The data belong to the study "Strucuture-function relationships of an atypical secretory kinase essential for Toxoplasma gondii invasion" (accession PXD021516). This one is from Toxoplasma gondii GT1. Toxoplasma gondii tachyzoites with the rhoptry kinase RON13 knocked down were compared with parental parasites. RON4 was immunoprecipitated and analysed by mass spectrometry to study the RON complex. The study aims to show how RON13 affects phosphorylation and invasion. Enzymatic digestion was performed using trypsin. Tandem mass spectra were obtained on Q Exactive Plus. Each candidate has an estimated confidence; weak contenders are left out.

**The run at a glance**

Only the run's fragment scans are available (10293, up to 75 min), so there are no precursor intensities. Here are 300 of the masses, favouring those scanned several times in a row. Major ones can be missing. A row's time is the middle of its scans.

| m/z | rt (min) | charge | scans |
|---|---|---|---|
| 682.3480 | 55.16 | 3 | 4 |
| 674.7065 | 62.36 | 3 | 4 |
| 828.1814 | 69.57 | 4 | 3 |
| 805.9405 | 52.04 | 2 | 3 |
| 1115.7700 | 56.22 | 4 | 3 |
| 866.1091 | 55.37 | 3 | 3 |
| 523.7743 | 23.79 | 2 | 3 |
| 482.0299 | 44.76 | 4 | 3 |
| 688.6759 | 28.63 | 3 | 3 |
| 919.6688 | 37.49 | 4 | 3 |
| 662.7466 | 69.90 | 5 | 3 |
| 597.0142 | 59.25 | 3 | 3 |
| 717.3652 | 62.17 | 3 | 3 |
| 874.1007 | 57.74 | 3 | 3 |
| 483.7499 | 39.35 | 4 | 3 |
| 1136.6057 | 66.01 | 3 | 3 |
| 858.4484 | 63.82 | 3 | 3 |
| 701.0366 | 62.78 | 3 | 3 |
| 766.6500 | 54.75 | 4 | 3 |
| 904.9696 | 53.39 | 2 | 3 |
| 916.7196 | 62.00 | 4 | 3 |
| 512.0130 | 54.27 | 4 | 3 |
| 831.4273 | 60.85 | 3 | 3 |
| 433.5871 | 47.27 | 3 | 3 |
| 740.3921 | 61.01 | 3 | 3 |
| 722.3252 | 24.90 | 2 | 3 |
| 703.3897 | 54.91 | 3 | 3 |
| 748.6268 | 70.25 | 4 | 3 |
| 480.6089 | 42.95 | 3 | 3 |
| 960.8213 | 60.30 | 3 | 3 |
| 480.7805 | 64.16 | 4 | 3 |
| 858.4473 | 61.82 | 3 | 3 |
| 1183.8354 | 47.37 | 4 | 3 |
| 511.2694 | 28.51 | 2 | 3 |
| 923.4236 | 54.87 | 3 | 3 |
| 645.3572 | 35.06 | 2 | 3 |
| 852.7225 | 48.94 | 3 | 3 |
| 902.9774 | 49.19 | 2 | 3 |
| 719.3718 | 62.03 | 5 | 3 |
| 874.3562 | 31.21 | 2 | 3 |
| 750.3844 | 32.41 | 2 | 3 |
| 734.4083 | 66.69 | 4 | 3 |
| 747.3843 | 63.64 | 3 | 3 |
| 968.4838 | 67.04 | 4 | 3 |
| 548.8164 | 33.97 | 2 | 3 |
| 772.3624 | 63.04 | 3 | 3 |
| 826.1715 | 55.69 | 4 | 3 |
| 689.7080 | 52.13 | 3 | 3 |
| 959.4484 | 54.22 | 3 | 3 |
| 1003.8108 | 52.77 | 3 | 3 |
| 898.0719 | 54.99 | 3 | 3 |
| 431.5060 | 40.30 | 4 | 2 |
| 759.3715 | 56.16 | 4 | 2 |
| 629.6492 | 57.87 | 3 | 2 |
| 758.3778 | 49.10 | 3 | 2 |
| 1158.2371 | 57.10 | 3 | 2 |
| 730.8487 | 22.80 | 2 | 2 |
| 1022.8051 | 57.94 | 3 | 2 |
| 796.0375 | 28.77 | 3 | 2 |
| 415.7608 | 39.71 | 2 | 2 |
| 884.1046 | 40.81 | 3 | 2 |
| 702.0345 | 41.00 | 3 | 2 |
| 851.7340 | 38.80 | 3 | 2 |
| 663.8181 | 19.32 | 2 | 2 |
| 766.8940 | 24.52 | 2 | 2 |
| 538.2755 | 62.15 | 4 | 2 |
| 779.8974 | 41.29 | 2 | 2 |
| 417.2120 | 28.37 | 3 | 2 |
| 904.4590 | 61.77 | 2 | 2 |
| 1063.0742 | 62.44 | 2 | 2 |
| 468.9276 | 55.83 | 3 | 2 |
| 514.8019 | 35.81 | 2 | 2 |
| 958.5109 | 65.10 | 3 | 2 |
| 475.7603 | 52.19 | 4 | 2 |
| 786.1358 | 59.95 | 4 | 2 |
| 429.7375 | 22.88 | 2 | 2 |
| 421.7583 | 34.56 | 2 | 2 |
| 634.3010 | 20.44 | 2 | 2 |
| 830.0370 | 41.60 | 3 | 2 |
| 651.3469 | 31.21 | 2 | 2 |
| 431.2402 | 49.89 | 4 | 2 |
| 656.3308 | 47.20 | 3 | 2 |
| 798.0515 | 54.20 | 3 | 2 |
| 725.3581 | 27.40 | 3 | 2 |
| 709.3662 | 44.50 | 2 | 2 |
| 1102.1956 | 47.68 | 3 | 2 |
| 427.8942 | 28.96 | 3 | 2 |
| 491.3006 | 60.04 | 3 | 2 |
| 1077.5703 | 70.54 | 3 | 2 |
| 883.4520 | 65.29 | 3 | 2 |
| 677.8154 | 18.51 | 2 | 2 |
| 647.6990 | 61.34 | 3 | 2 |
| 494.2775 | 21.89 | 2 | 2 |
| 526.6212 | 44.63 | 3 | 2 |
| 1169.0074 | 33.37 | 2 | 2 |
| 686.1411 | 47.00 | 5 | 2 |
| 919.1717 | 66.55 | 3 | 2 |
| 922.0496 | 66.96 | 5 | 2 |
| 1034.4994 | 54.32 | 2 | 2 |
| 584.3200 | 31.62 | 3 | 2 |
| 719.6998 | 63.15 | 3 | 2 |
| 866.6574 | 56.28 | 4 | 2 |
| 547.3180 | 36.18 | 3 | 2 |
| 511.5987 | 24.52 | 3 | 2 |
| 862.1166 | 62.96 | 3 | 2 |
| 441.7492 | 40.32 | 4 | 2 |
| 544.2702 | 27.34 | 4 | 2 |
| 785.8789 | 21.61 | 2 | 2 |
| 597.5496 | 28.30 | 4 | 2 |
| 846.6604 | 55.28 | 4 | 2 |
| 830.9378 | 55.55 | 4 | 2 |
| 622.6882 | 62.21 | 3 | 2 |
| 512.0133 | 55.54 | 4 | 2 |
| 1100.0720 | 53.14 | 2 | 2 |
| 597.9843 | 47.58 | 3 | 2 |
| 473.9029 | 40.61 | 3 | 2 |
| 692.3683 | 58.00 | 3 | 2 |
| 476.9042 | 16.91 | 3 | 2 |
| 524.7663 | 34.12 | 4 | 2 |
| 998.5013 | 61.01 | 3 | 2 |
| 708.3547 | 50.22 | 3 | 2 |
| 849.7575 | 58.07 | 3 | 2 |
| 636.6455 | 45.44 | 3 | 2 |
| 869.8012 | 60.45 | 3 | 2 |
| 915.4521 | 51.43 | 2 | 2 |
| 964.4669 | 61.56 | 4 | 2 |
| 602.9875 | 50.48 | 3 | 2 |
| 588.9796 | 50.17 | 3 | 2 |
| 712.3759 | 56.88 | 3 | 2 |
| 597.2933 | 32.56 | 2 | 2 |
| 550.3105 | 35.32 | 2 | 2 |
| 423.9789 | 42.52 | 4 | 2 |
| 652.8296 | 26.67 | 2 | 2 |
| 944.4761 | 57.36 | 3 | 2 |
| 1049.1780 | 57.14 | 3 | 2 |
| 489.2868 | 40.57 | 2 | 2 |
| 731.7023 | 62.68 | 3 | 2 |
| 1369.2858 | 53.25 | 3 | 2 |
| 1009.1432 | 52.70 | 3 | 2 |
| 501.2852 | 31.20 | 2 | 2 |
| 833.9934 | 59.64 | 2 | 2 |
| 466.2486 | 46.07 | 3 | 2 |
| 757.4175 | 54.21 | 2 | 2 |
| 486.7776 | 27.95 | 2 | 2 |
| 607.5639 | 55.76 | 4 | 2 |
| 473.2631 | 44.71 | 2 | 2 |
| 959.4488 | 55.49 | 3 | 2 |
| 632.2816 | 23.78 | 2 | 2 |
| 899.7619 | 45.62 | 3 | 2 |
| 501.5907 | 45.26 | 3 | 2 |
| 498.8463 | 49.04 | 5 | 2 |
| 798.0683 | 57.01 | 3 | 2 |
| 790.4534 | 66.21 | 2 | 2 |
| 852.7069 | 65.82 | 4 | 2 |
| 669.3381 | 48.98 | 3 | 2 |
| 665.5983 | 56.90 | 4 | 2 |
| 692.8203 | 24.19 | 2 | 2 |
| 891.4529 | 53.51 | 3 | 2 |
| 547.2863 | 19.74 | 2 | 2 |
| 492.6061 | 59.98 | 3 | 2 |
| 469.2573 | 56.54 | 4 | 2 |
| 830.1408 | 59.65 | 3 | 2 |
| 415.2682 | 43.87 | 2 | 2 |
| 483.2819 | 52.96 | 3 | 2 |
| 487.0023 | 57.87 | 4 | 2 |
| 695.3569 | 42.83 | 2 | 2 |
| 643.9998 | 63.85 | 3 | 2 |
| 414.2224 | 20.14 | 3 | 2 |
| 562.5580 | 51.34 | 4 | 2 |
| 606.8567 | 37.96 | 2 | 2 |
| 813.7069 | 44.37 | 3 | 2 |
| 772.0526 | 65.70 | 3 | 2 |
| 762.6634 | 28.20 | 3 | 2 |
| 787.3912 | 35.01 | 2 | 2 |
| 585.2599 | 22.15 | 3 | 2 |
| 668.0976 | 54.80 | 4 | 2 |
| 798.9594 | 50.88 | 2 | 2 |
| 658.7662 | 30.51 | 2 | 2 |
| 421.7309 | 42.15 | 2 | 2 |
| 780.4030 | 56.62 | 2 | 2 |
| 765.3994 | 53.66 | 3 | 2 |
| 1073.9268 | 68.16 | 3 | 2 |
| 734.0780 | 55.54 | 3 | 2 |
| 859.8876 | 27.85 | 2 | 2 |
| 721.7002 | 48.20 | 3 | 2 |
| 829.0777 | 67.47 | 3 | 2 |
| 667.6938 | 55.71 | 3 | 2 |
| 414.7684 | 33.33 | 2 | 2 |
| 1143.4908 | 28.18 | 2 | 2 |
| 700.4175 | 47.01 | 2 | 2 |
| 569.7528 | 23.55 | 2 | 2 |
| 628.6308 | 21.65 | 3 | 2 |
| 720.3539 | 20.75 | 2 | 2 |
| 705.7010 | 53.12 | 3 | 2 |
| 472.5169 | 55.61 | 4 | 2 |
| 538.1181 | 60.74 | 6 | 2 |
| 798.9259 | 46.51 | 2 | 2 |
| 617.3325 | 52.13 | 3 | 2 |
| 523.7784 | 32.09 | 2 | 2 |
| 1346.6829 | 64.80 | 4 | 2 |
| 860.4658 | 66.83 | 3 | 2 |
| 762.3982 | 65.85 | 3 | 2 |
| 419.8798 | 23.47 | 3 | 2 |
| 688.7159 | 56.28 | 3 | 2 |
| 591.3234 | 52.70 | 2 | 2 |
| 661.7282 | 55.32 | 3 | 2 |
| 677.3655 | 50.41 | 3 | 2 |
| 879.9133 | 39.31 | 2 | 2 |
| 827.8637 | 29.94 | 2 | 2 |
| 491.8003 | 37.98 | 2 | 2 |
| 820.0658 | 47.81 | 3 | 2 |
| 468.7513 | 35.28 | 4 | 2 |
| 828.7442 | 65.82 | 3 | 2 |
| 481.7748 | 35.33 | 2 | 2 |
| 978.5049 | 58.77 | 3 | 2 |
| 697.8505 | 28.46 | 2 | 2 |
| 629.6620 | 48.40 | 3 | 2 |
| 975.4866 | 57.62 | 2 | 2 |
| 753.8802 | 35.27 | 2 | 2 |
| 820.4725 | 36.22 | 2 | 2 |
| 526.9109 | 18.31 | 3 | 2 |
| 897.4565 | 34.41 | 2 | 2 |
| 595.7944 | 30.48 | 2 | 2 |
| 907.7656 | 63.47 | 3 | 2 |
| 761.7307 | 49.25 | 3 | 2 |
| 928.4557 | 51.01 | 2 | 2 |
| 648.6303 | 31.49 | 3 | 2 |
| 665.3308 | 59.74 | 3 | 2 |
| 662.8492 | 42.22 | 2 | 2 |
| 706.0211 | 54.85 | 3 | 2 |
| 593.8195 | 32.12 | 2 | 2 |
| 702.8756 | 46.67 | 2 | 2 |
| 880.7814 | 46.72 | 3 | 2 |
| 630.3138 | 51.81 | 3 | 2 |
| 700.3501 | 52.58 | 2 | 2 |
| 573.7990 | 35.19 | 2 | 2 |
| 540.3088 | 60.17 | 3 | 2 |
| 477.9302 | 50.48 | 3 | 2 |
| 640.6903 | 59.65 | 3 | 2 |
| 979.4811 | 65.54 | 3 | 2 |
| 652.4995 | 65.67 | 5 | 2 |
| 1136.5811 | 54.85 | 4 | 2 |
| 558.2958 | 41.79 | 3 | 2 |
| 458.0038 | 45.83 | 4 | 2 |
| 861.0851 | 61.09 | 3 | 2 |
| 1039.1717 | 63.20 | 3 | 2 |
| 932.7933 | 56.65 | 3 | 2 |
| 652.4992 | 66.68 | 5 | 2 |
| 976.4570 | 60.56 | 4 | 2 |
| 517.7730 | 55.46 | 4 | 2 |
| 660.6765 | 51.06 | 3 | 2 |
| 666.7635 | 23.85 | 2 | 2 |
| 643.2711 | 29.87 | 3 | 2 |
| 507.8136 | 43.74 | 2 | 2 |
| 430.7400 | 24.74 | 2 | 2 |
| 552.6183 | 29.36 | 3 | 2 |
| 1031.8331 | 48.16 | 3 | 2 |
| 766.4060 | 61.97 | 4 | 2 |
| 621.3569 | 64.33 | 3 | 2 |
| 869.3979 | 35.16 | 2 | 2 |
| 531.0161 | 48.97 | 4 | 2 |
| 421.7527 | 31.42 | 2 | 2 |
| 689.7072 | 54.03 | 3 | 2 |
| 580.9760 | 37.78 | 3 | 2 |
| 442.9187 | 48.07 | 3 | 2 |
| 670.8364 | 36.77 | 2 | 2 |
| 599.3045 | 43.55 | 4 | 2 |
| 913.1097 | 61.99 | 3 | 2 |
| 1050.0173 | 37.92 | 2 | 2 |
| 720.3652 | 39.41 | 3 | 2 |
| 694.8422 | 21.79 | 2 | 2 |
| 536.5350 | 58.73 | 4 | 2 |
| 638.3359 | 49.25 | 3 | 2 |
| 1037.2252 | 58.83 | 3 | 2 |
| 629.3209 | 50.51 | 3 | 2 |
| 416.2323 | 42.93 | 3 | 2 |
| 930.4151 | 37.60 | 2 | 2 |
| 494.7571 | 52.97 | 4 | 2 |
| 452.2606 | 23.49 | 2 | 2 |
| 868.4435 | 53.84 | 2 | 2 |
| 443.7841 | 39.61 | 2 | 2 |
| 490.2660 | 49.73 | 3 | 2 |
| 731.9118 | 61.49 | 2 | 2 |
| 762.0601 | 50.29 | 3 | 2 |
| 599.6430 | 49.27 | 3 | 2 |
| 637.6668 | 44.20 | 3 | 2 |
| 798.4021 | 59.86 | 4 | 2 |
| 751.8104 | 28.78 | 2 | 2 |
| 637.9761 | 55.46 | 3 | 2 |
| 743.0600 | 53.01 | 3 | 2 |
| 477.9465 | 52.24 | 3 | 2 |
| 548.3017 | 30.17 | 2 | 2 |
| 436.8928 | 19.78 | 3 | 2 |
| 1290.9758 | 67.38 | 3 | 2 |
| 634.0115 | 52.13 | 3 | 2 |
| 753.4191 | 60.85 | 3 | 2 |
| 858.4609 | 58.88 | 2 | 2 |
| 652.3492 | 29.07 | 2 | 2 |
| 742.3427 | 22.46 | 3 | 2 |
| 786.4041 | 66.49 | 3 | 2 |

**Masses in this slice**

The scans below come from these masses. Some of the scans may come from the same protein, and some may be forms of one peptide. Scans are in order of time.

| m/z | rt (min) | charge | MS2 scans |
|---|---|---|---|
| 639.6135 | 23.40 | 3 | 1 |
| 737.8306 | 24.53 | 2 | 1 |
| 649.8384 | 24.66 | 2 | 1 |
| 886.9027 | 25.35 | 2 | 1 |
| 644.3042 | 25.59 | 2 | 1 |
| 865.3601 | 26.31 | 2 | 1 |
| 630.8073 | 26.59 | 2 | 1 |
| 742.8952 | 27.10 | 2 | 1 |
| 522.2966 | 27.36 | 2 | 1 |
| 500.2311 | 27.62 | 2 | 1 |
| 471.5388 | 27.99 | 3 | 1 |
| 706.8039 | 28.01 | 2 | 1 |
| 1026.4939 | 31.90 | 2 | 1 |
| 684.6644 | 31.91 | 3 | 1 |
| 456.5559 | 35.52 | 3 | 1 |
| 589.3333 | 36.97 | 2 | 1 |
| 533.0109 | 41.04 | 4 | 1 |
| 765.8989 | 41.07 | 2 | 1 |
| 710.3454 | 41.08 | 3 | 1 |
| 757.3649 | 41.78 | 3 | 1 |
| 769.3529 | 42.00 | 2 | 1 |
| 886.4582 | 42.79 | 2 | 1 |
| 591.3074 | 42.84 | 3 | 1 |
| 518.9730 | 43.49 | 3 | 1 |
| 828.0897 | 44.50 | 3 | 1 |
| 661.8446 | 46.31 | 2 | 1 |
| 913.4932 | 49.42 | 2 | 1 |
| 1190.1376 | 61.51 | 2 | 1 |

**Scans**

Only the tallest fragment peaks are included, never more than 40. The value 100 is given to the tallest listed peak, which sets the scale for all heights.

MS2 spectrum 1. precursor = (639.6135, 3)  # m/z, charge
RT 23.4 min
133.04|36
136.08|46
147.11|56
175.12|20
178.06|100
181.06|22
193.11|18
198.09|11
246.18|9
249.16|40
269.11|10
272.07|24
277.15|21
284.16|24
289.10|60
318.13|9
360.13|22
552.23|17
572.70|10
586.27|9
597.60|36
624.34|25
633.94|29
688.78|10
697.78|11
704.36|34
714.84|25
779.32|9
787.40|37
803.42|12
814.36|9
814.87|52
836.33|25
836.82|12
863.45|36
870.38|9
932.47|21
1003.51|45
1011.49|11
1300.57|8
Hits:
- C[Carbamidomethyl]QAEKEC[Carbamidomethyl]SHYTYNVK: very high
Fragment annotation: [(133.04, "a1"), (136.08, "Y immonium"), (147.11, "y1"), (246.18, "y2"), (272.07, "b2-NH3"), (289.10, "b2"), (360.13, "b3"), (586.27, "y9++"), (624.34, "y5"), (633.94, "precursor-NH3+++"), (688.78, "b11-H2O++"), (697.78, "b11++"), (714.84, "y11++"), (787.40, "y6"), (814.87, "y13++"), (836.33, "b13++"), (870.38, "y14-NH3++"), (1011.49, "y8"), (1300.57, "y10")]

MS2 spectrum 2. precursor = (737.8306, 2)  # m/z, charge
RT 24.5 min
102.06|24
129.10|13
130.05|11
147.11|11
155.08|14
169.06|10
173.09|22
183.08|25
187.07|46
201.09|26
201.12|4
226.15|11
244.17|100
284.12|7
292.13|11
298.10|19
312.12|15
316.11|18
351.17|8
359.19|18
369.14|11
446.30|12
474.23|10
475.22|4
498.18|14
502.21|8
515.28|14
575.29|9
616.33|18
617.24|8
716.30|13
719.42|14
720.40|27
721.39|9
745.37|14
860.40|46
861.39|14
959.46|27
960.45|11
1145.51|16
Hits:
- EAEGEVDETGVDPK: very high
Fragment annotation: [(102.06, "a1"), (129.10, "y1-H2O"), (147.11, "y1"), (169.06, "int. EG-H2O"), (173.09, "a2"), (183.08, "b2-H2O"), (187.07, "int. EG"), (201.09, "b2"), (226.15, "y2-H2O"), (244.17, "y2"), (298.10, "int. EGE-H2O"), (312.12, "b3-H2O"), (316.11, "int. EGE"), (359.19, "y3"), (369.14, "b4-H2O"), (498.18, "b5-H2O"), (515.28, "y5"), (616.33, "y6"), (745.37, "y7"), (860.40, "y8"), (959.46, "y9"), (1145.51, "y11")]

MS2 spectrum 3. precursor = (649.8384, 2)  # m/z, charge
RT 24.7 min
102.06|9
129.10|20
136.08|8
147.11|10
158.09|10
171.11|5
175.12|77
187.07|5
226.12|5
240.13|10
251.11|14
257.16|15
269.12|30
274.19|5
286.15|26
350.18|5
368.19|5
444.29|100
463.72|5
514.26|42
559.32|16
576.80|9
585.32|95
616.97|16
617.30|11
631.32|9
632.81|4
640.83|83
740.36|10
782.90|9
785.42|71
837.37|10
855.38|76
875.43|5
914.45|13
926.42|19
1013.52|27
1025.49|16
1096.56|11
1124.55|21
Hits:
- ERVEPEDAVVR: very high
Fragment annotation: [(102.06, "a1"), (158.09, "y1-NH3"), (171.11, "int. AV"), (175.12, "y1"), (187.07, "int. DA"), (257.16, "y2-NH3"), (269.12, "b2-NH3"), (274.19, "y2"), (286.15, "b2"), (368.19, "b3-NH3"), (444.29, "y4"), (463.72, "b8++"), (514.26, "b4"), (559.32, "y5"), (576.80, "y10-NH3++"), (585.32, "y10++"), (640.83, "precursor-H2O++"), (740.36, "b6"), (785.42, "y7"), (837.37, "b7-H2O"), (855.38, "b7"), (914.45, "y8"), (926.42, "b8"), (1013.52, "y9"), (1025.49, "b9"), (1096.56, "a10"), (1124.55, "b10")]

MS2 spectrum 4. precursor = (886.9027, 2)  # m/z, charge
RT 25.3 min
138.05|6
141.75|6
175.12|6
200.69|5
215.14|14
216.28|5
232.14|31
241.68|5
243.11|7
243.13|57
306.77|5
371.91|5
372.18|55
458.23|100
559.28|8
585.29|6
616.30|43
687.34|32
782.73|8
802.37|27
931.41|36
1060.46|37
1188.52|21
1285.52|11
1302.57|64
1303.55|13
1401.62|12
Hits:
- LEEVNQEEDAGTPEGR: very high
Fragment annotation: [(175.12, "y1"), (215.14, "a2"), (232.14, "y2"), (243.13, "b2"), (372.18, "b3"), (458.23, "y4"), (559.28, "y5"), (585.29, "b5"), (616.30, "y6"), (687.34, "y7"), (802.37, "y8"), (931.41, "y9"), (1060.46, "y10"), (1188.52, "y11"), (1285.52, "y12-NH3"), (1302.57, "y12"), (1401.62, "y13")]

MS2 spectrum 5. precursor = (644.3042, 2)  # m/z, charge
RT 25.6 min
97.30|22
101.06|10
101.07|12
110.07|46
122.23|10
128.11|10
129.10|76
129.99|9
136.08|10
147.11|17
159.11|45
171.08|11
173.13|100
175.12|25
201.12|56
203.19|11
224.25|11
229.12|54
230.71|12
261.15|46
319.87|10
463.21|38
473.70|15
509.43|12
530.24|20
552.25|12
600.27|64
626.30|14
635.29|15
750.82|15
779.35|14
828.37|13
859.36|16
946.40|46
Hits:
- LDLSC[Carbamidomethyl]VHSDNK: very high
Fragment annotation: [(110.07, "H immonium"), (129.10, "y1-H2O"), (147.11, "y1"), (201.12, "a2"), (229.12, "b2"), (261.15, "y2"), (463.21, "y4"), (473.70, "y8++"), (530.24, "y9++"), (600.27, "y5"), (635.29, "precursor-H2O++"), (859.36, "y7"), (946.40, "y8")]

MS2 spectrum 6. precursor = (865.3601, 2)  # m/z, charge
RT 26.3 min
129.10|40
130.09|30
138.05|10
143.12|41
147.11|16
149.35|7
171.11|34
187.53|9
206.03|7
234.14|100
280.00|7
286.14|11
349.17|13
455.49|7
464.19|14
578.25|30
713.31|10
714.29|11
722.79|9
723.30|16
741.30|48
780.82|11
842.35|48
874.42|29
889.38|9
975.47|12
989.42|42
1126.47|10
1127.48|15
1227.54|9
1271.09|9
Hits:
- AVDGC[Carbamidomethyl]THFTYNDDSK: very high
Fragment annotation: [(129.10, "y1-H2O"), (130.09, "y1-NH3"), (143.12, "a2"), (147.11, "y1"), (171.11, "b2"), (234.14, "y2"), (286.14, "b3"), (349.17, "y3"), (464.19, "y4"), (578.25, "y5"), (714.29, "y12-NH3++"), (722.79, "y12++"), (723.30, "b7-H2O"), (741.30, "b7"), (842.35, "y7"), (989.42, "b9"), (1126.47, "y9"), (1227.54, "y10")]

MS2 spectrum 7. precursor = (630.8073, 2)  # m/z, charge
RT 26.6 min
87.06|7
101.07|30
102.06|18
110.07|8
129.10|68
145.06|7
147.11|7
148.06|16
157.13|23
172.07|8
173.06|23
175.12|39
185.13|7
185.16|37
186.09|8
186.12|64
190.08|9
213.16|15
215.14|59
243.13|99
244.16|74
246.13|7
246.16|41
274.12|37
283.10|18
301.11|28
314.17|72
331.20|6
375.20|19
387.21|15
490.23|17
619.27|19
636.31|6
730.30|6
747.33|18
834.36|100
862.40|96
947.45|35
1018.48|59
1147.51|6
Hits:
- LEALSQEDAER: very high
Fragment annotation: [(101.07, "Q immonium"), (102.06, "E immonium"), (157.13, "int. AL-CO"), (175.12, "y1"), (185.13, "int. AL"), (215.14, "a2"), (243.13, "b2"), (314.17, "b3"), (375.20, "y3"), (490.23, "y4"), (619.27, "y5"), (730.30, "y6-NH3"), (747.33, "y6"), (834.36, "y7"), (947.45, "y8"), (1018.48, "y9"), (1147.51, "y10")]

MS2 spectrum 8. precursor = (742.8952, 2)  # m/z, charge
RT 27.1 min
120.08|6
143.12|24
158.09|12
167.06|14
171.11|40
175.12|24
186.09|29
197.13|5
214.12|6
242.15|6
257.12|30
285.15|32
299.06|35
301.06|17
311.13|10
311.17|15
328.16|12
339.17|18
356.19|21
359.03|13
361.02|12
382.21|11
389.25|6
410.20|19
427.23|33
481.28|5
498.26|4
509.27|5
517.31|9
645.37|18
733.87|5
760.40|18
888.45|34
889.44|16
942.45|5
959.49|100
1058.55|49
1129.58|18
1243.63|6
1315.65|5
Hits:
- AVANAVAQDQQTLR: very high
Fragment annotation: [(143.12, "a2"), (158.09, "y1-NH3"), (171.11, "b2"), (175.12, "y1"), (186.09, "int. AN"), (242.15, "b3"), (257.12, "int. QQ"), (285.15, "int. VAN"), (339.17, "b4-NH3"), (356.19, "b4"), (389.25, "y3"), (427.23, "b5"), (509.27, "b6-NH3"), (517.31, "y4"), (645.37, "y5"), (760.40, "y6"), (888.45, "y7"), (959.49, "y8"), (1058.55, "y9"), (1243.63, "y11")]

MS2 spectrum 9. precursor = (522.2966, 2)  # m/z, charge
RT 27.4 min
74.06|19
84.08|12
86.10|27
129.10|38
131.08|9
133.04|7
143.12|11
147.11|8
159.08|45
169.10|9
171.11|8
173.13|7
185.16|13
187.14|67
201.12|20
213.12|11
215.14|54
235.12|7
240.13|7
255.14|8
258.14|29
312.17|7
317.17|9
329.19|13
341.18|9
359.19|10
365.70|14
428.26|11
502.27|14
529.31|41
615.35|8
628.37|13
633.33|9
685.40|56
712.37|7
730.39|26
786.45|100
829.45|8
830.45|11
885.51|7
Hits:
- TGVTGVTVGPR: very high
Fragment annotation: [(74.06, "a1"), (131.08, "a2"), (159.08, "b2"), (173.13, "int. VT-CO"), (201.12, "int. VT"), (240.13, "b3-H2O"), (255.14, "y2-NH3"), (258.14, "b3"), (312.17, "y3-NH3"), (329.19, "y3"), (341.18, "b4-H2O"), (359.19, "b4"), (428.26, "y4"), (529.31, "y5"), (628.37, "y6"), (685.40, "y7"), (786.45, "y8"), (885.51, "y9")]

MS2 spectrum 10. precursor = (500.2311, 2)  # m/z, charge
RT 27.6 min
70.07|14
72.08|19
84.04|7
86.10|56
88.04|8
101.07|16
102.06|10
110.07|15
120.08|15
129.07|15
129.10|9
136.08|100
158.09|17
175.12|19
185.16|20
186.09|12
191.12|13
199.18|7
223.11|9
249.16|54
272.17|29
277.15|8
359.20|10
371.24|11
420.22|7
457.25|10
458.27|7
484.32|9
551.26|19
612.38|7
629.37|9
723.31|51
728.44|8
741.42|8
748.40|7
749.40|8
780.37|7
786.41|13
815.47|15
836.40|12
Hits:
- YLGDMTGSR: very high
Fragment annotation: [(86.10, "L/I immonium"), (88.04, "D immonium"), (136.08, "Y immonium"), (158.09, "y1-NH3"), (175.12, "y1"), (249.16, "a2"), (277.15, "b2"), (420.22, "y4"), (551.26, "y5"), (723.31, "y7")]

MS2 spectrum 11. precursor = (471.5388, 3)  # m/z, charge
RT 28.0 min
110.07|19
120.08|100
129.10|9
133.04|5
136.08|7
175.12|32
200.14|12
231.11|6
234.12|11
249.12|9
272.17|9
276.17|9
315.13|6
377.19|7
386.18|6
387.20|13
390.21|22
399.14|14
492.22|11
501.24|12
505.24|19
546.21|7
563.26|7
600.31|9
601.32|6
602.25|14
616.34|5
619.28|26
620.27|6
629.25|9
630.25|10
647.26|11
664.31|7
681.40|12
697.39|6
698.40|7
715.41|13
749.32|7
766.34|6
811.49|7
Hits:
- C[Carbamidomethyl]THFTFNDNTR: very high
Fragment annotation: [(110.07, "H immonium"), (120.08, "F immonium"), (133.04, "a1"), (175.12, "y1"), (231.11, "int. FT-H2O"), (249.12, "int. FT"), (276.17, "y2"), (315.13, "b5-H2O++"), (386.18, "int. THF"), (390.21, "y3"), (399.14, "b3"), (505.24, "y4"), (546.21, "b4"), (602.25, "y5-NH3"), (619.28, "y5"), (629.25, "b5-H2O"), (647.26, "b5"), (749.32, "y6-NH3"), (766.34, "y6")]

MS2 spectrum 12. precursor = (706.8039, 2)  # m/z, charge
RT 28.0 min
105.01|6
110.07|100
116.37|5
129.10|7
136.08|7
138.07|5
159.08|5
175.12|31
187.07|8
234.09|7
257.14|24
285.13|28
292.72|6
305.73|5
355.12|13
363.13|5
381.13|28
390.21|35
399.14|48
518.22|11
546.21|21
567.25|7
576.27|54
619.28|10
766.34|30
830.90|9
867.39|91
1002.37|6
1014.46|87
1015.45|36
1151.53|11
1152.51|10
Same neutral mass as scan 11, in a different charge state and at about the same time. Shared peaks include that scan's b3, b4, y1, y3, y5 and y6.
Hits:
- C[Carbamidomethyl]THFTFNDNTR: very high
Fragment annotation: [(110.07, "H immonium"), (175.12, "y1"), (234.09, "a2"), (257.14, "int. HF-CO"), (285.13, "int. HF"), (381.13, "b3-H2O"), (390.21, "y3"), (399.14, "b3"), (518.22, "a4"), (546.21, "b4"), (567.25, "y9-H2O++"), (576.27, "y9++"), (619.28, "y5"), (766.34, "y6"), (867.39, "y7"), (1014.46, "y8"), (1151.53, "y9")]

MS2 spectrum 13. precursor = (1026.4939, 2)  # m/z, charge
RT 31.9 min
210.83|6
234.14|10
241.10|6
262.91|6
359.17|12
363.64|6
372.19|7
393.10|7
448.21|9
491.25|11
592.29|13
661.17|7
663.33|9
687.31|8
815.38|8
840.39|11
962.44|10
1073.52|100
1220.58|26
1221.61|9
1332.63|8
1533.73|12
Hits:
- FTQAANAQFPANGAATAADSK: high
Fragment annotation: [(234.14, "y2"), (359.17, "b3-H2O"), (372.19, "int. TQAA"), (448.21, "b4"), (491.25, "y5"), (592.29, "y6"), (663.33, "y7"), (687.31, "b7-NH3"), (815.38, "b8-NH3"), (962.44, "b9-NH3"), (1073.52, "y12"), (1220.58, "y13"), (1533.73, "y16")]

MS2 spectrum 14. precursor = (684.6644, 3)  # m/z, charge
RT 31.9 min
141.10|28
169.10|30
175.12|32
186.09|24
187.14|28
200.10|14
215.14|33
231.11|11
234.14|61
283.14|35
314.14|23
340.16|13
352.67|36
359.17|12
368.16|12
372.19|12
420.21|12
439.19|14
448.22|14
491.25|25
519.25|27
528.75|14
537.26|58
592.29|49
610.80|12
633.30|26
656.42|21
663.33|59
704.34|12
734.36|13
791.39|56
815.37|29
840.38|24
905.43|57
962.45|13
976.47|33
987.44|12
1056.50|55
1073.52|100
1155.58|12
The same neutral mass as scan 13, at another charge and at about the same time. Shared peaks include scan 13's b4, y2, y5, y6, y7 and y12.
Hits:
- FTQAANAQFPANGAATAADSK: very high
Fragment annotation: [(141.10, "int. PA-CO"), (169.10, "int. PA"), (186.09, "int. AN"), (200.10, "int. QA"), (231.11, "b2-H2O"), (234.14, "y2"), (283.14, "int. PAN"), (314.14, "int. NAQ"), (340.16, "int. PANG"), (359.17, "b3-H2O"), (372.19, "int. TQAA"), (420.21, "y4"), (448.22, "b4"), (491.25, "y5"), (519.25, "b5"), (528.75, "y12-NH3++"), (537.26, "y12++"), (592.29, "y6"), (610.80, "y13++"), (633.30, "b6"), (663.33, "y7"), (704.34, "b7"), (734.36, "y8"), (791.39, "y9"), (815.37, "b8-NH3"), (905.43, "y10"), (962.45, "b9-NH3"), (976.47, "y11"), (1056.50, "y12-NH3"), (1073.52, "y12")]

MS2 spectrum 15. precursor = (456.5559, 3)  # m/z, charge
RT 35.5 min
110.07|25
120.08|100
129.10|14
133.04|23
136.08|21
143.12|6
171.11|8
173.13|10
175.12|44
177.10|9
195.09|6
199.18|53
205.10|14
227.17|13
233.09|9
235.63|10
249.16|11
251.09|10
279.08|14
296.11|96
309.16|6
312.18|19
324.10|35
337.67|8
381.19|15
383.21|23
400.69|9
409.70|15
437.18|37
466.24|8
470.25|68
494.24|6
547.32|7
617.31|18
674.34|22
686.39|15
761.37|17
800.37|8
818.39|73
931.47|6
Hits:
- C[Carbamidomethyl]YLIGSGFSAHR: very high
Fragment annotation: [(110.07, "H immonium"), (120.08, "F immonium"), (133.04, "a1"), (136.08, "Y immonium"), (143.12, "int. IG-CO"), (171.11, "int. IG"), (175.12, "y1"), (177.10, "int. GF-CO"), (199.18, "int. LI-CO"), (205.10, "int. GF"), (227.17, "int. LI"), (235.63, "y4++"), (296.11, "a2"), (309.16, "y5++"), (312.18, "y2"), (324.10, "b2"), (337.67, "y6++"), (381.19, "y7++"), (383.21, "y3"), (400.69, "y8-H2O++"), (409.70, "y8++"), (437.18, "b3"), (466.24, "y9++"), (470.25, "y4"), (617.31, "y5"), (674.34, "y6"), (761.37, "y7"), (818.39, "y8"), (931.47, "y9")]

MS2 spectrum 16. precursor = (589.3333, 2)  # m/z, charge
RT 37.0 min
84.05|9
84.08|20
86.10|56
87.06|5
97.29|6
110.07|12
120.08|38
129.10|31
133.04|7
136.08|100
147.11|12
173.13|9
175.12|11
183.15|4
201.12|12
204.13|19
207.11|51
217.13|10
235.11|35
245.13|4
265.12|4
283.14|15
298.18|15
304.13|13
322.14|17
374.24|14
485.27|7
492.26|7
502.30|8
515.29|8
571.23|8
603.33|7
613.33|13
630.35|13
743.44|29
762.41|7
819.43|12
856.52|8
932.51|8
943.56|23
Hits:
- YASLLQQGIGK: very high
Fragment annotation: [(84.05, "Q-NH3 immonium"), (84.08, "K-NH3 immonium"), (86.10, "L/I immonium"), (129.10, "y1-H2O"), (136.08, "Y immonium"), (147.11, "y1"), (173.13, "int. SL-CO"), (201.12, "int. SL"), (204.13, "y2"), (207.11, "a2"), (235.11, "b2"), (304.13, "b3-H2O"), (322.14, "b3"), (374.24, "y4"), (485.27, "y5-NH3"), (502.30, "y5"), (613.33, "y6-NH3"), (630.35, "y6"), (743.44, "y7"), (856.52, "y8"), (943.56, "y9")]

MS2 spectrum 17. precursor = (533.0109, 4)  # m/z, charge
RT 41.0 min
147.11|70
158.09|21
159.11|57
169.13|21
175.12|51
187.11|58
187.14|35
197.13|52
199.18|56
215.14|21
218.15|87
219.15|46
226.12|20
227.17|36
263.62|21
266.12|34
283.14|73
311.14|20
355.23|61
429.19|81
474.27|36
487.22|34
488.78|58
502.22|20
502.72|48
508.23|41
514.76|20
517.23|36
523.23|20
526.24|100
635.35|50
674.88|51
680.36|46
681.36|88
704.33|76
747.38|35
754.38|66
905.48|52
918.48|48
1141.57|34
Hits:
- AHGYPPQNAFQTLGSHEFK: high
Fragment annotation: [(147.11, "y1"), (263.62, "b5++"), (266.12, "b3"), (429.19, "b4"), (508.23, "b5-H2O"), (514.76, "y9-H2O++"), (526.24, "b5"), (704.33, "y6"), (918.48, "y8")]

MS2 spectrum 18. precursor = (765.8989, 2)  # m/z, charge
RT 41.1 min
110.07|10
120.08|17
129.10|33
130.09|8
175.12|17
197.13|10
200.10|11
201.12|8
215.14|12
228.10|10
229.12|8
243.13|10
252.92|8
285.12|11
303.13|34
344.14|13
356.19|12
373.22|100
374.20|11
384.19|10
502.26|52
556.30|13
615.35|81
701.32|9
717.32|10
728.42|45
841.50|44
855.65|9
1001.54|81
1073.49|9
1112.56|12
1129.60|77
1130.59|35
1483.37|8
Hits:
- SSAGVQC[Carbamidomethyl]LILEPTR: very high
Fragment annotation: [(175.12, "y1"), (215.14, "int. LE-CO"), (228.10, "b3-H2O"), (243.13, "int. LE"), (285.12, "b4-H2O"), (303.13, "b4"), (356.19, "y3-NH3"), (373.22, "y3"), (384.19, "b5-H2O"), (502.26, "y4"), (556.30, "y9-H2O++"), (615.35, "y5"), (728.42, "y6"), (1001.54, "y8"), (1112.56, "y9-NH3"), (1129.60, "y9")]

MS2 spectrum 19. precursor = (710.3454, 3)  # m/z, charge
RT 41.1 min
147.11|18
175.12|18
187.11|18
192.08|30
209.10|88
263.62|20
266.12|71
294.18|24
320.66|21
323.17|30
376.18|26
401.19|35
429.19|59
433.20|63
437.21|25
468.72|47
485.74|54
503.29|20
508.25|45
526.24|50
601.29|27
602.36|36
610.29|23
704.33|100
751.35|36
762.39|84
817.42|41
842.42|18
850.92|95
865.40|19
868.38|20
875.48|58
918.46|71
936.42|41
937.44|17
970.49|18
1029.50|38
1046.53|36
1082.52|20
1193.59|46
The same neutral mass as scan 17, at another charge and at about the same time. Recurring here: scan 17's b3, b4, b5, b5++, y1, y6 and y8.
Hits:
- AHGYPPQNAFQTLGSHEFK: very high
Fragment annotation: [(147.11, "y1"), (209.10, "b2"), (263.62, "b5++"), (266.12, "b3"), (294.18, "y2"), (323.17, "int. PPQ"), (376.18, "b7++"), (401.19, "a4"), (429.19, "b4"), (433.20, "b8++"), (437.21, "int. PPQN"), (468.72, "b9++"), (508.25, "int. PPQNA"), (526.24, "b5"), (704.33, "y6"), (751.35, "b7"), (817.42, "y7"), (850.92, "y15++"), (865.40, "b8"), (918.46, "y8"), (936.42, "b9"), (1029.50, "y18++"), (1193.59, "y10")]

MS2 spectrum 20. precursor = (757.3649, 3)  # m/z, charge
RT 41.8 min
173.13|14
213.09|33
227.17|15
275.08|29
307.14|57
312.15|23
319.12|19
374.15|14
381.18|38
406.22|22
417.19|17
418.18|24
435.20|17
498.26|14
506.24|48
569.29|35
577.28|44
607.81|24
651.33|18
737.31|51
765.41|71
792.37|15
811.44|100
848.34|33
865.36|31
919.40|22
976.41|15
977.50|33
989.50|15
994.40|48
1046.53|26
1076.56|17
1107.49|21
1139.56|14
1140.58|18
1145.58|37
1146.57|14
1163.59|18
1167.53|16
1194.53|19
Hits:
- APTIGEPVPDVSLEQC[Carbamidomethyl]AAQC[Carbamidomethyl]K: very high
Fragment annotation: [(213.09, "int. PD"), (307.14, "y2"), (312.15, "int. VPD"), (417.19, "y3-H2O"), (418.18, "y3-NH3"), (435.20, "y3"), (498.26, "int. PTIGE"), (506.24, "y4"), (569.29, "b6"), (577.28, "y5"), (737.31, "y6"), (765.41, "b8"), (848.34, "y7-NH3"), (865.36, "y7"), (976.41, "y8-H2O"), (977.50, "b10"), (994.40, "y8"), (1076.56, "b11"), (1107.49, "y9"), (1145.58, "b12-H2O"), (1163.59, "b12"), (1194.53, "y10")]

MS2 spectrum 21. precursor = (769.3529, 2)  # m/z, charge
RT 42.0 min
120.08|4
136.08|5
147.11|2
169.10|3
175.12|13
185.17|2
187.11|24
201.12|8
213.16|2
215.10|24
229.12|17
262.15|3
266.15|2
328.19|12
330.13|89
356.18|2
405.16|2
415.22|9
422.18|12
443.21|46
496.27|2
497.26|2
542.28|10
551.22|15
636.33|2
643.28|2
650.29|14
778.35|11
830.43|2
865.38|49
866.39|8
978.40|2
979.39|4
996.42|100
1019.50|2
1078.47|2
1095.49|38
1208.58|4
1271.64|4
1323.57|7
Hits:
- DVDLVMSQVEC[Carbamidomethyl]SR: very high
Fragment annotation: [(175.12, "y1"), (185.17, "int. LV-CO"), (187.11, "a2"), (201.12, "int. DL-CO"), (213.16, "int. LV"), (215.10, "b2"), (229.12, "int. DL"), (262.15, "y2"), (328.19, "int. VDL"), (330.13, "b3"), (405.16, "y3-NH3"), (415.22, "a4"), (422.18, "y3"), (443.21, "b4"), (542.28, "b5"), (551.22, "y4"), (650.29, "y5"), (778.35, "y6"), (865.38, "y7"), (979.39, "y8-NH3"), (996.42, "y8"), (1078.47, "y9-NH3"), (1095.49, "y9"), (1208.58, "y10")]

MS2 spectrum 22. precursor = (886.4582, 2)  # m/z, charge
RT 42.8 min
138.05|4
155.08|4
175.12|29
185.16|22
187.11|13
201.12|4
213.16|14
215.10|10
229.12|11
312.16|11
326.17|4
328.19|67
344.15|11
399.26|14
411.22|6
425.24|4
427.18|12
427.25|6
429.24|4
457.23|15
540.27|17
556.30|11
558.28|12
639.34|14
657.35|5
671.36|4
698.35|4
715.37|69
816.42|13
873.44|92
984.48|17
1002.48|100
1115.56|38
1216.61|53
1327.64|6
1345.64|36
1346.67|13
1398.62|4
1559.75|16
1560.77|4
Hits:
- VLDVETIEGTPSQLDR: very high
Fragment annotation: [(175.12, "y1"), (185.16, "a2"), (187.11, "int. DV-CO"), (201.12, "int. LD-CO"), (213.16, "b2"), (215.10, "int. DV"), (229.12, "int. LD"), (328.19, "b3"), (344.15, "int. DVE"), (399.26, "a4"), (427.25, "b4"), (457.23, "int. LDVE"), (556.30, "b5"), (639.34, "b6-H2O"), (657.35, "b6"), (698.35, "y6-NH3"), (715.37, "y6"), (816.42, "y7"), (873.44, "y8"), (984.48, "y9-H2O"), (1002.48, "y9"), (1115.56, "y10"), (1216.61, "y11"), (1327.64, "y12-H2O"), (1345.64, "y12"), (1559.75, "y14")]

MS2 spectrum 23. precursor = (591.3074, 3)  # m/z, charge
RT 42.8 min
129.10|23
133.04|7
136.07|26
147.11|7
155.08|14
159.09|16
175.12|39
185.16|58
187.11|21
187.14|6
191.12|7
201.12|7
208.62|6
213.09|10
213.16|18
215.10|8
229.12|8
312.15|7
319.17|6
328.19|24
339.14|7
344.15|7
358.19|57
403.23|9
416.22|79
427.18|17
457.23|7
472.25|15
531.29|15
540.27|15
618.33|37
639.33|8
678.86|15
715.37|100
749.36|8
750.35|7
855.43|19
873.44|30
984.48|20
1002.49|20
Same neutral mass as scan 22, at another charge and at about the same time. Recurring here: scan 22's b2, b3, y1, y6, y8 and y9.
Hits:
- VLDVETIEGTPSQLDR: very high
Fragment annotation: [(175.12, "y1"), (185.16, "a2"), (187.11, "int. DV-CO"), (201.12, "int. LD-CO"), (213.16, "b2"), (215.10, "int. DV"), (229.12, "int. LD"), (328.19, "b3"), (344.15, "int. DVE"), (358.19, "y6++"), (403.23, "y3"), (457.23, "int. LDVE"), (531.29, "y4"), (639.33, "b6-H2O"), (715.37, "y6"), (855.43, "y8-H2O"), (873.44, "y8"), (984.48, "y9-H2O"), (1002.49, "y9")]

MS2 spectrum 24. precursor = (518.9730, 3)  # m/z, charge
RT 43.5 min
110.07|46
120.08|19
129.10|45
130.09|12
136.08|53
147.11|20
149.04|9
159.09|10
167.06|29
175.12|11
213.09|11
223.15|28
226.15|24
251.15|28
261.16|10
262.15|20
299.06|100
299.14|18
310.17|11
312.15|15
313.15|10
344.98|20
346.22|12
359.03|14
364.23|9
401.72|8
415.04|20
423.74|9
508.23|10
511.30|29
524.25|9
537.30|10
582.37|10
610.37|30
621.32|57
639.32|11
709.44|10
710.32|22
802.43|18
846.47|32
Hits:
- HILFVVPKPDVYK: very high
Fragment annotation: [(110.07, "H immonium"), (120.08, "F immonium"), (129.10, "y1-H2O"), (130.09, "y1-NH3"), (136.08, "Y immonium"), (147.11, "y1"), (213.09, "int. PD"), (223.15, "a2"), (226.15, "int. PK"), (251.15, "b2"), (261.16, "int. LF"), (310.17, "y2"), (312.15, "int. PDV"), (346.22, "b3-H2O"), (364.23, "b3"), (423.74, "y7++"), (511.30, "b4"), (537.30, "int. PKPDV"), (582.37, "a5"), (610.37, "b5"), (621.32, "y5"), (709.44, "b6"), (846.47, "y7")]

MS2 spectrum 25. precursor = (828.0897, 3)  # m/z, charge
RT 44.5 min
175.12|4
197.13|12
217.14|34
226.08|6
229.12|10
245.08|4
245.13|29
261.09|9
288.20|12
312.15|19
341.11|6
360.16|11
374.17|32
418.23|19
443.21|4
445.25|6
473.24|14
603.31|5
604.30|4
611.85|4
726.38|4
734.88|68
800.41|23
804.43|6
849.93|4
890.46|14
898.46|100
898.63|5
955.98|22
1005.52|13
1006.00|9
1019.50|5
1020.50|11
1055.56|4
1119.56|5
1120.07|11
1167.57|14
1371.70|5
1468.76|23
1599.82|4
Hits:
- LMEVVDPVMPPGRPLQMSSPSSK: high
Fragment annotation: [(197.13, "int. PV"), (217.14, "a2"), (229.12, "int. EV"), (245.13, "b2"), (261.09, "int. ME"), (312.15, "int. VDP"), (360.16, "int. MEV"), (374.17, "b3"), (418.23, "y4"), (445.25, "a4"), (473.24, "b4"), (734.88, "y14++"), (800.41, "y15++"), (849.93, "y16++"), (898.46, "y17++"), (955.98, "y18++"), (1005.52, "y19++"), (1119.56, "y21++"), (1120.07, "y21++ M+1"), (1371.70, "y13"), (1468.76, "y14")]

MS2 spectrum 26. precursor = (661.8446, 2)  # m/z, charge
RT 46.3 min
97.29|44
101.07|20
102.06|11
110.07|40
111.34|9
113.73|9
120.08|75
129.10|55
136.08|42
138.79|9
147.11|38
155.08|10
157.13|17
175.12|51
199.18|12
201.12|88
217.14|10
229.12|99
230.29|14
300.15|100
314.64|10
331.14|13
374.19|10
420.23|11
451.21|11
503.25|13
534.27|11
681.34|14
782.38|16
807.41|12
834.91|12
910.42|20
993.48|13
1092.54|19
Hits:
- DLALQTFNC[Carbamidomethyl]LK: very high
Fragment annotation: [(101.07, "Q immonium"), (120.08, "F immonium"), (129.10, "y1-H2O"), (147.11, "y1"), (201.12, "a2"), (229.12, "b2"), (300.15, "b3"), (420.23, "y3"), (503.25, "y8-H2O++"), (534.27, "y4"), (681.34, "y5"), (782.38, "y6")]

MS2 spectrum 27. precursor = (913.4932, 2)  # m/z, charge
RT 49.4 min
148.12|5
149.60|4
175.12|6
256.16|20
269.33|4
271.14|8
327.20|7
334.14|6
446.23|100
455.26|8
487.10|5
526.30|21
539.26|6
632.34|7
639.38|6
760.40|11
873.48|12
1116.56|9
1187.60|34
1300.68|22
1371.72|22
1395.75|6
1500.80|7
Hits:
- AAIAQAIANELQSVPSSR: very high
Fragment annotation: [(175.12, "y1"), (256.16, "b3"), (271.14, "int. AQA"), (327.20, "b4"), (446.23, "y4"), (455.26, "b5"), (526.30, "b6"), (632.34, "y6"), (639.38, "b7"), (760.40, "y7"), (873.48, "y8"), (1116.56, "y10"), (1187.60, "y11"), (1300.68, "y12"), (1371.72, "y13")]

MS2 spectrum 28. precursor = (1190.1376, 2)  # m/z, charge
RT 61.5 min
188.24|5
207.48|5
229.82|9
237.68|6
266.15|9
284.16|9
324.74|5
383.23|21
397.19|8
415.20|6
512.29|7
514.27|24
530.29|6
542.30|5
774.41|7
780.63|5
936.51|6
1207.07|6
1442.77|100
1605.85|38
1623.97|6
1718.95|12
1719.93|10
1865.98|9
Hits:
- MPSVVFLYPSASATLGQVAEAIK: low
Fragment annotation: [(266.15, "int. PSV-H2O"), (284.16, "int. PSV"), (383.23, "int. PSVV"), (397.19, "b4-H2O"), (415.20, "b4"), (514.27, "b5"), (530.29, "int. PSVVF"), (542.30, "y11-NH3++"), (774.41, "b7"), (1442.77, "y15"), (1605.85, "y16"), (1718.95, "y17"), (1865.98, "y18")]

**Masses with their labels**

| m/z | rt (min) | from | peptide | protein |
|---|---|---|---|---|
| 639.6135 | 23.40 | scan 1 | C[Carbamidomethyl]QAEKEC[Carbamidomethyl]SHYTYNVK | MIC4 |
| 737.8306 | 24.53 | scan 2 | EAEGEVDETGVDPK | NAC domain-containing protein (S7W330) |
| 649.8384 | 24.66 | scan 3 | ERVEPEDAVVR | Rhoptry kinase family protein ROP40 (Incomplete catalytic triad) (S7UNX9) |
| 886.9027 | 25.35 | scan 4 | LEEVNQEEDAGTPEGR | NAC domain-containing protein (S7W330) |
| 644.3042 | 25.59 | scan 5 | LDLSC[Carbamidomethyl]VHSDNK | MIC4 |
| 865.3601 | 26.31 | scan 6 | AVDGC[Carbamidomethyl]THFTYNDDSK | MIC4 |
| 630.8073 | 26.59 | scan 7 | LEALSQEDAER | Signal recognition particle subunit SRP68 (S7UYW4) |
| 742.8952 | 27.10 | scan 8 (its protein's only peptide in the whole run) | AVANAVAQDQQTLR | Uncharacterized protein (S7V264) (rests on one peptide) |
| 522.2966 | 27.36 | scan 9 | TGVTGVTVGPR | MIC4 |
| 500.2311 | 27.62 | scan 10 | YLGDMTGSR | MIC4 |
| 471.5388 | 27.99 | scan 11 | C[Carbamidomethyl]THFTFNDNTR | MIC4 |
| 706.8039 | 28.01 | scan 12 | C[Carbamidomethyl]THFTFNDNTR | MIC4 |
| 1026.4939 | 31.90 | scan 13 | FTQAANAQFPANGAATAADSK | NAC domain-containing protein (S7W330) |
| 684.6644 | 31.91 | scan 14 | FTQAANAQFPANGAATAADSK | NAC domain-containing protein (S7W330) |
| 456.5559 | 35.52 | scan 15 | C[Carbamidomethyl]YLIGSGFSAHR | MIC4 |
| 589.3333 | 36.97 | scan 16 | YASLLQQGIGK | Signal recognition particle subunit SRP68 (S7UYW4) |
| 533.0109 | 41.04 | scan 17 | AHGYPPQNAFQTLGSHEFK | Rhoptry kinase family protein ROP40 (Incomplete catalytic triad) (S7UNX9) |
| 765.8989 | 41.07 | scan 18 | SSAGVQC[Carbamidomethyl]LILEPTR | DEAD box protein 1 (S7VSK0) |
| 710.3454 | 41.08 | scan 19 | AHGYPPQNAFQTLGSHEFK | Rhoptry kinase family protein ROP40 (Incomplete catalytic triad) (S7UNX9) |
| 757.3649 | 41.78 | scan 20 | APTIGEPVPDVSLEQC[Carbamidomethyl]AAQC[Carbamidomethyl]K | MIC4 |
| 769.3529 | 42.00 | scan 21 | DVDLVMSQVEC[Carbamidomethyl]SR | NAC domain-containing protein (S7W330) |
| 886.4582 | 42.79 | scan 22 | VLDVETIEGTPSQLDR | Rhoptry kinase family protein ROP40 (Incomplete catalytic triad) (S7UNX9) |
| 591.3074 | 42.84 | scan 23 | VLDVETIEGTPSQLDR | Rhoptry kinase family protein ROP40 (Incomplete catalytic triad) (S7UNX9) |
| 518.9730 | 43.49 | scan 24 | HILFVVPKPDVYK | NAC domain-containing protein (S7W330) |
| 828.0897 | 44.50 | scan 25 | LMEVVDPVMPPGRPLQMSSPSSK | Rhoptry kinase family protein ROP40 (Incomplete catalytic triad) (S7UNX9) |
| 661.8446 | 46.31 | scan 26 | DLALQTFNC[Carbamidomethyl]LK | DEAD box protein 1 (S7VSK0) |
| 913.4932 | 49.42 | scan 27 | AAIAQAIANELQSVPSSR | WD40 repeat-containing protein SMU1 (A0A125YRT1) |
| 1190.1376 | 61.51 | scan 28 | MPSVVFLYPSASATLGQVAEAIK (uncertain) | Rhoptry kinase family protein ROP40 (Incomplete catalytic triad) (S7UNX9), if the peptide is right |

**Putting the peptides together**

- Scans 1, 5, 6, 9, 10, 11, 12, 15 and 20: 8 peptides of Micronemal protein 4 (MIC4, Q9XZH7). These scans cover residues 64-74, 78-113, 267-277, 367-377, 448-462, 478-486 and 539-550 of its 580 residues.
- Scans 2, 4, 13, 14, 21 and 24: 5 peptides of NAC domain-containing protein (TGGT1_205558, S7W330). These scans cover residues 26-41, 76-88 and 118-165 of its 189 residues.
- Scans 3, 17, 19, 22, 23 and 25: 4 peptides of Rhoptry kinase family protein ROP40 (Incomplete catalytic triad) (TGGT1_291960, S7UNX9). These scans cover residues 127-137, 147-162, 200-222 and 487-505 of its 525 residues. Scan 28 may belong here too.
- Scans 7 and 16: 2 peptides of Signal recognition particle subunit SRP68 (TGGT1_258070, S7UYW4). These scans cover residues 370-380 and 468-478 of its 678 residues.
- Scans 18 and 26: 2 peptides of DEAD box protein 1 (TGGT1_207430, S7VSK0). These scans cover residues 274-298 of its 768 residues.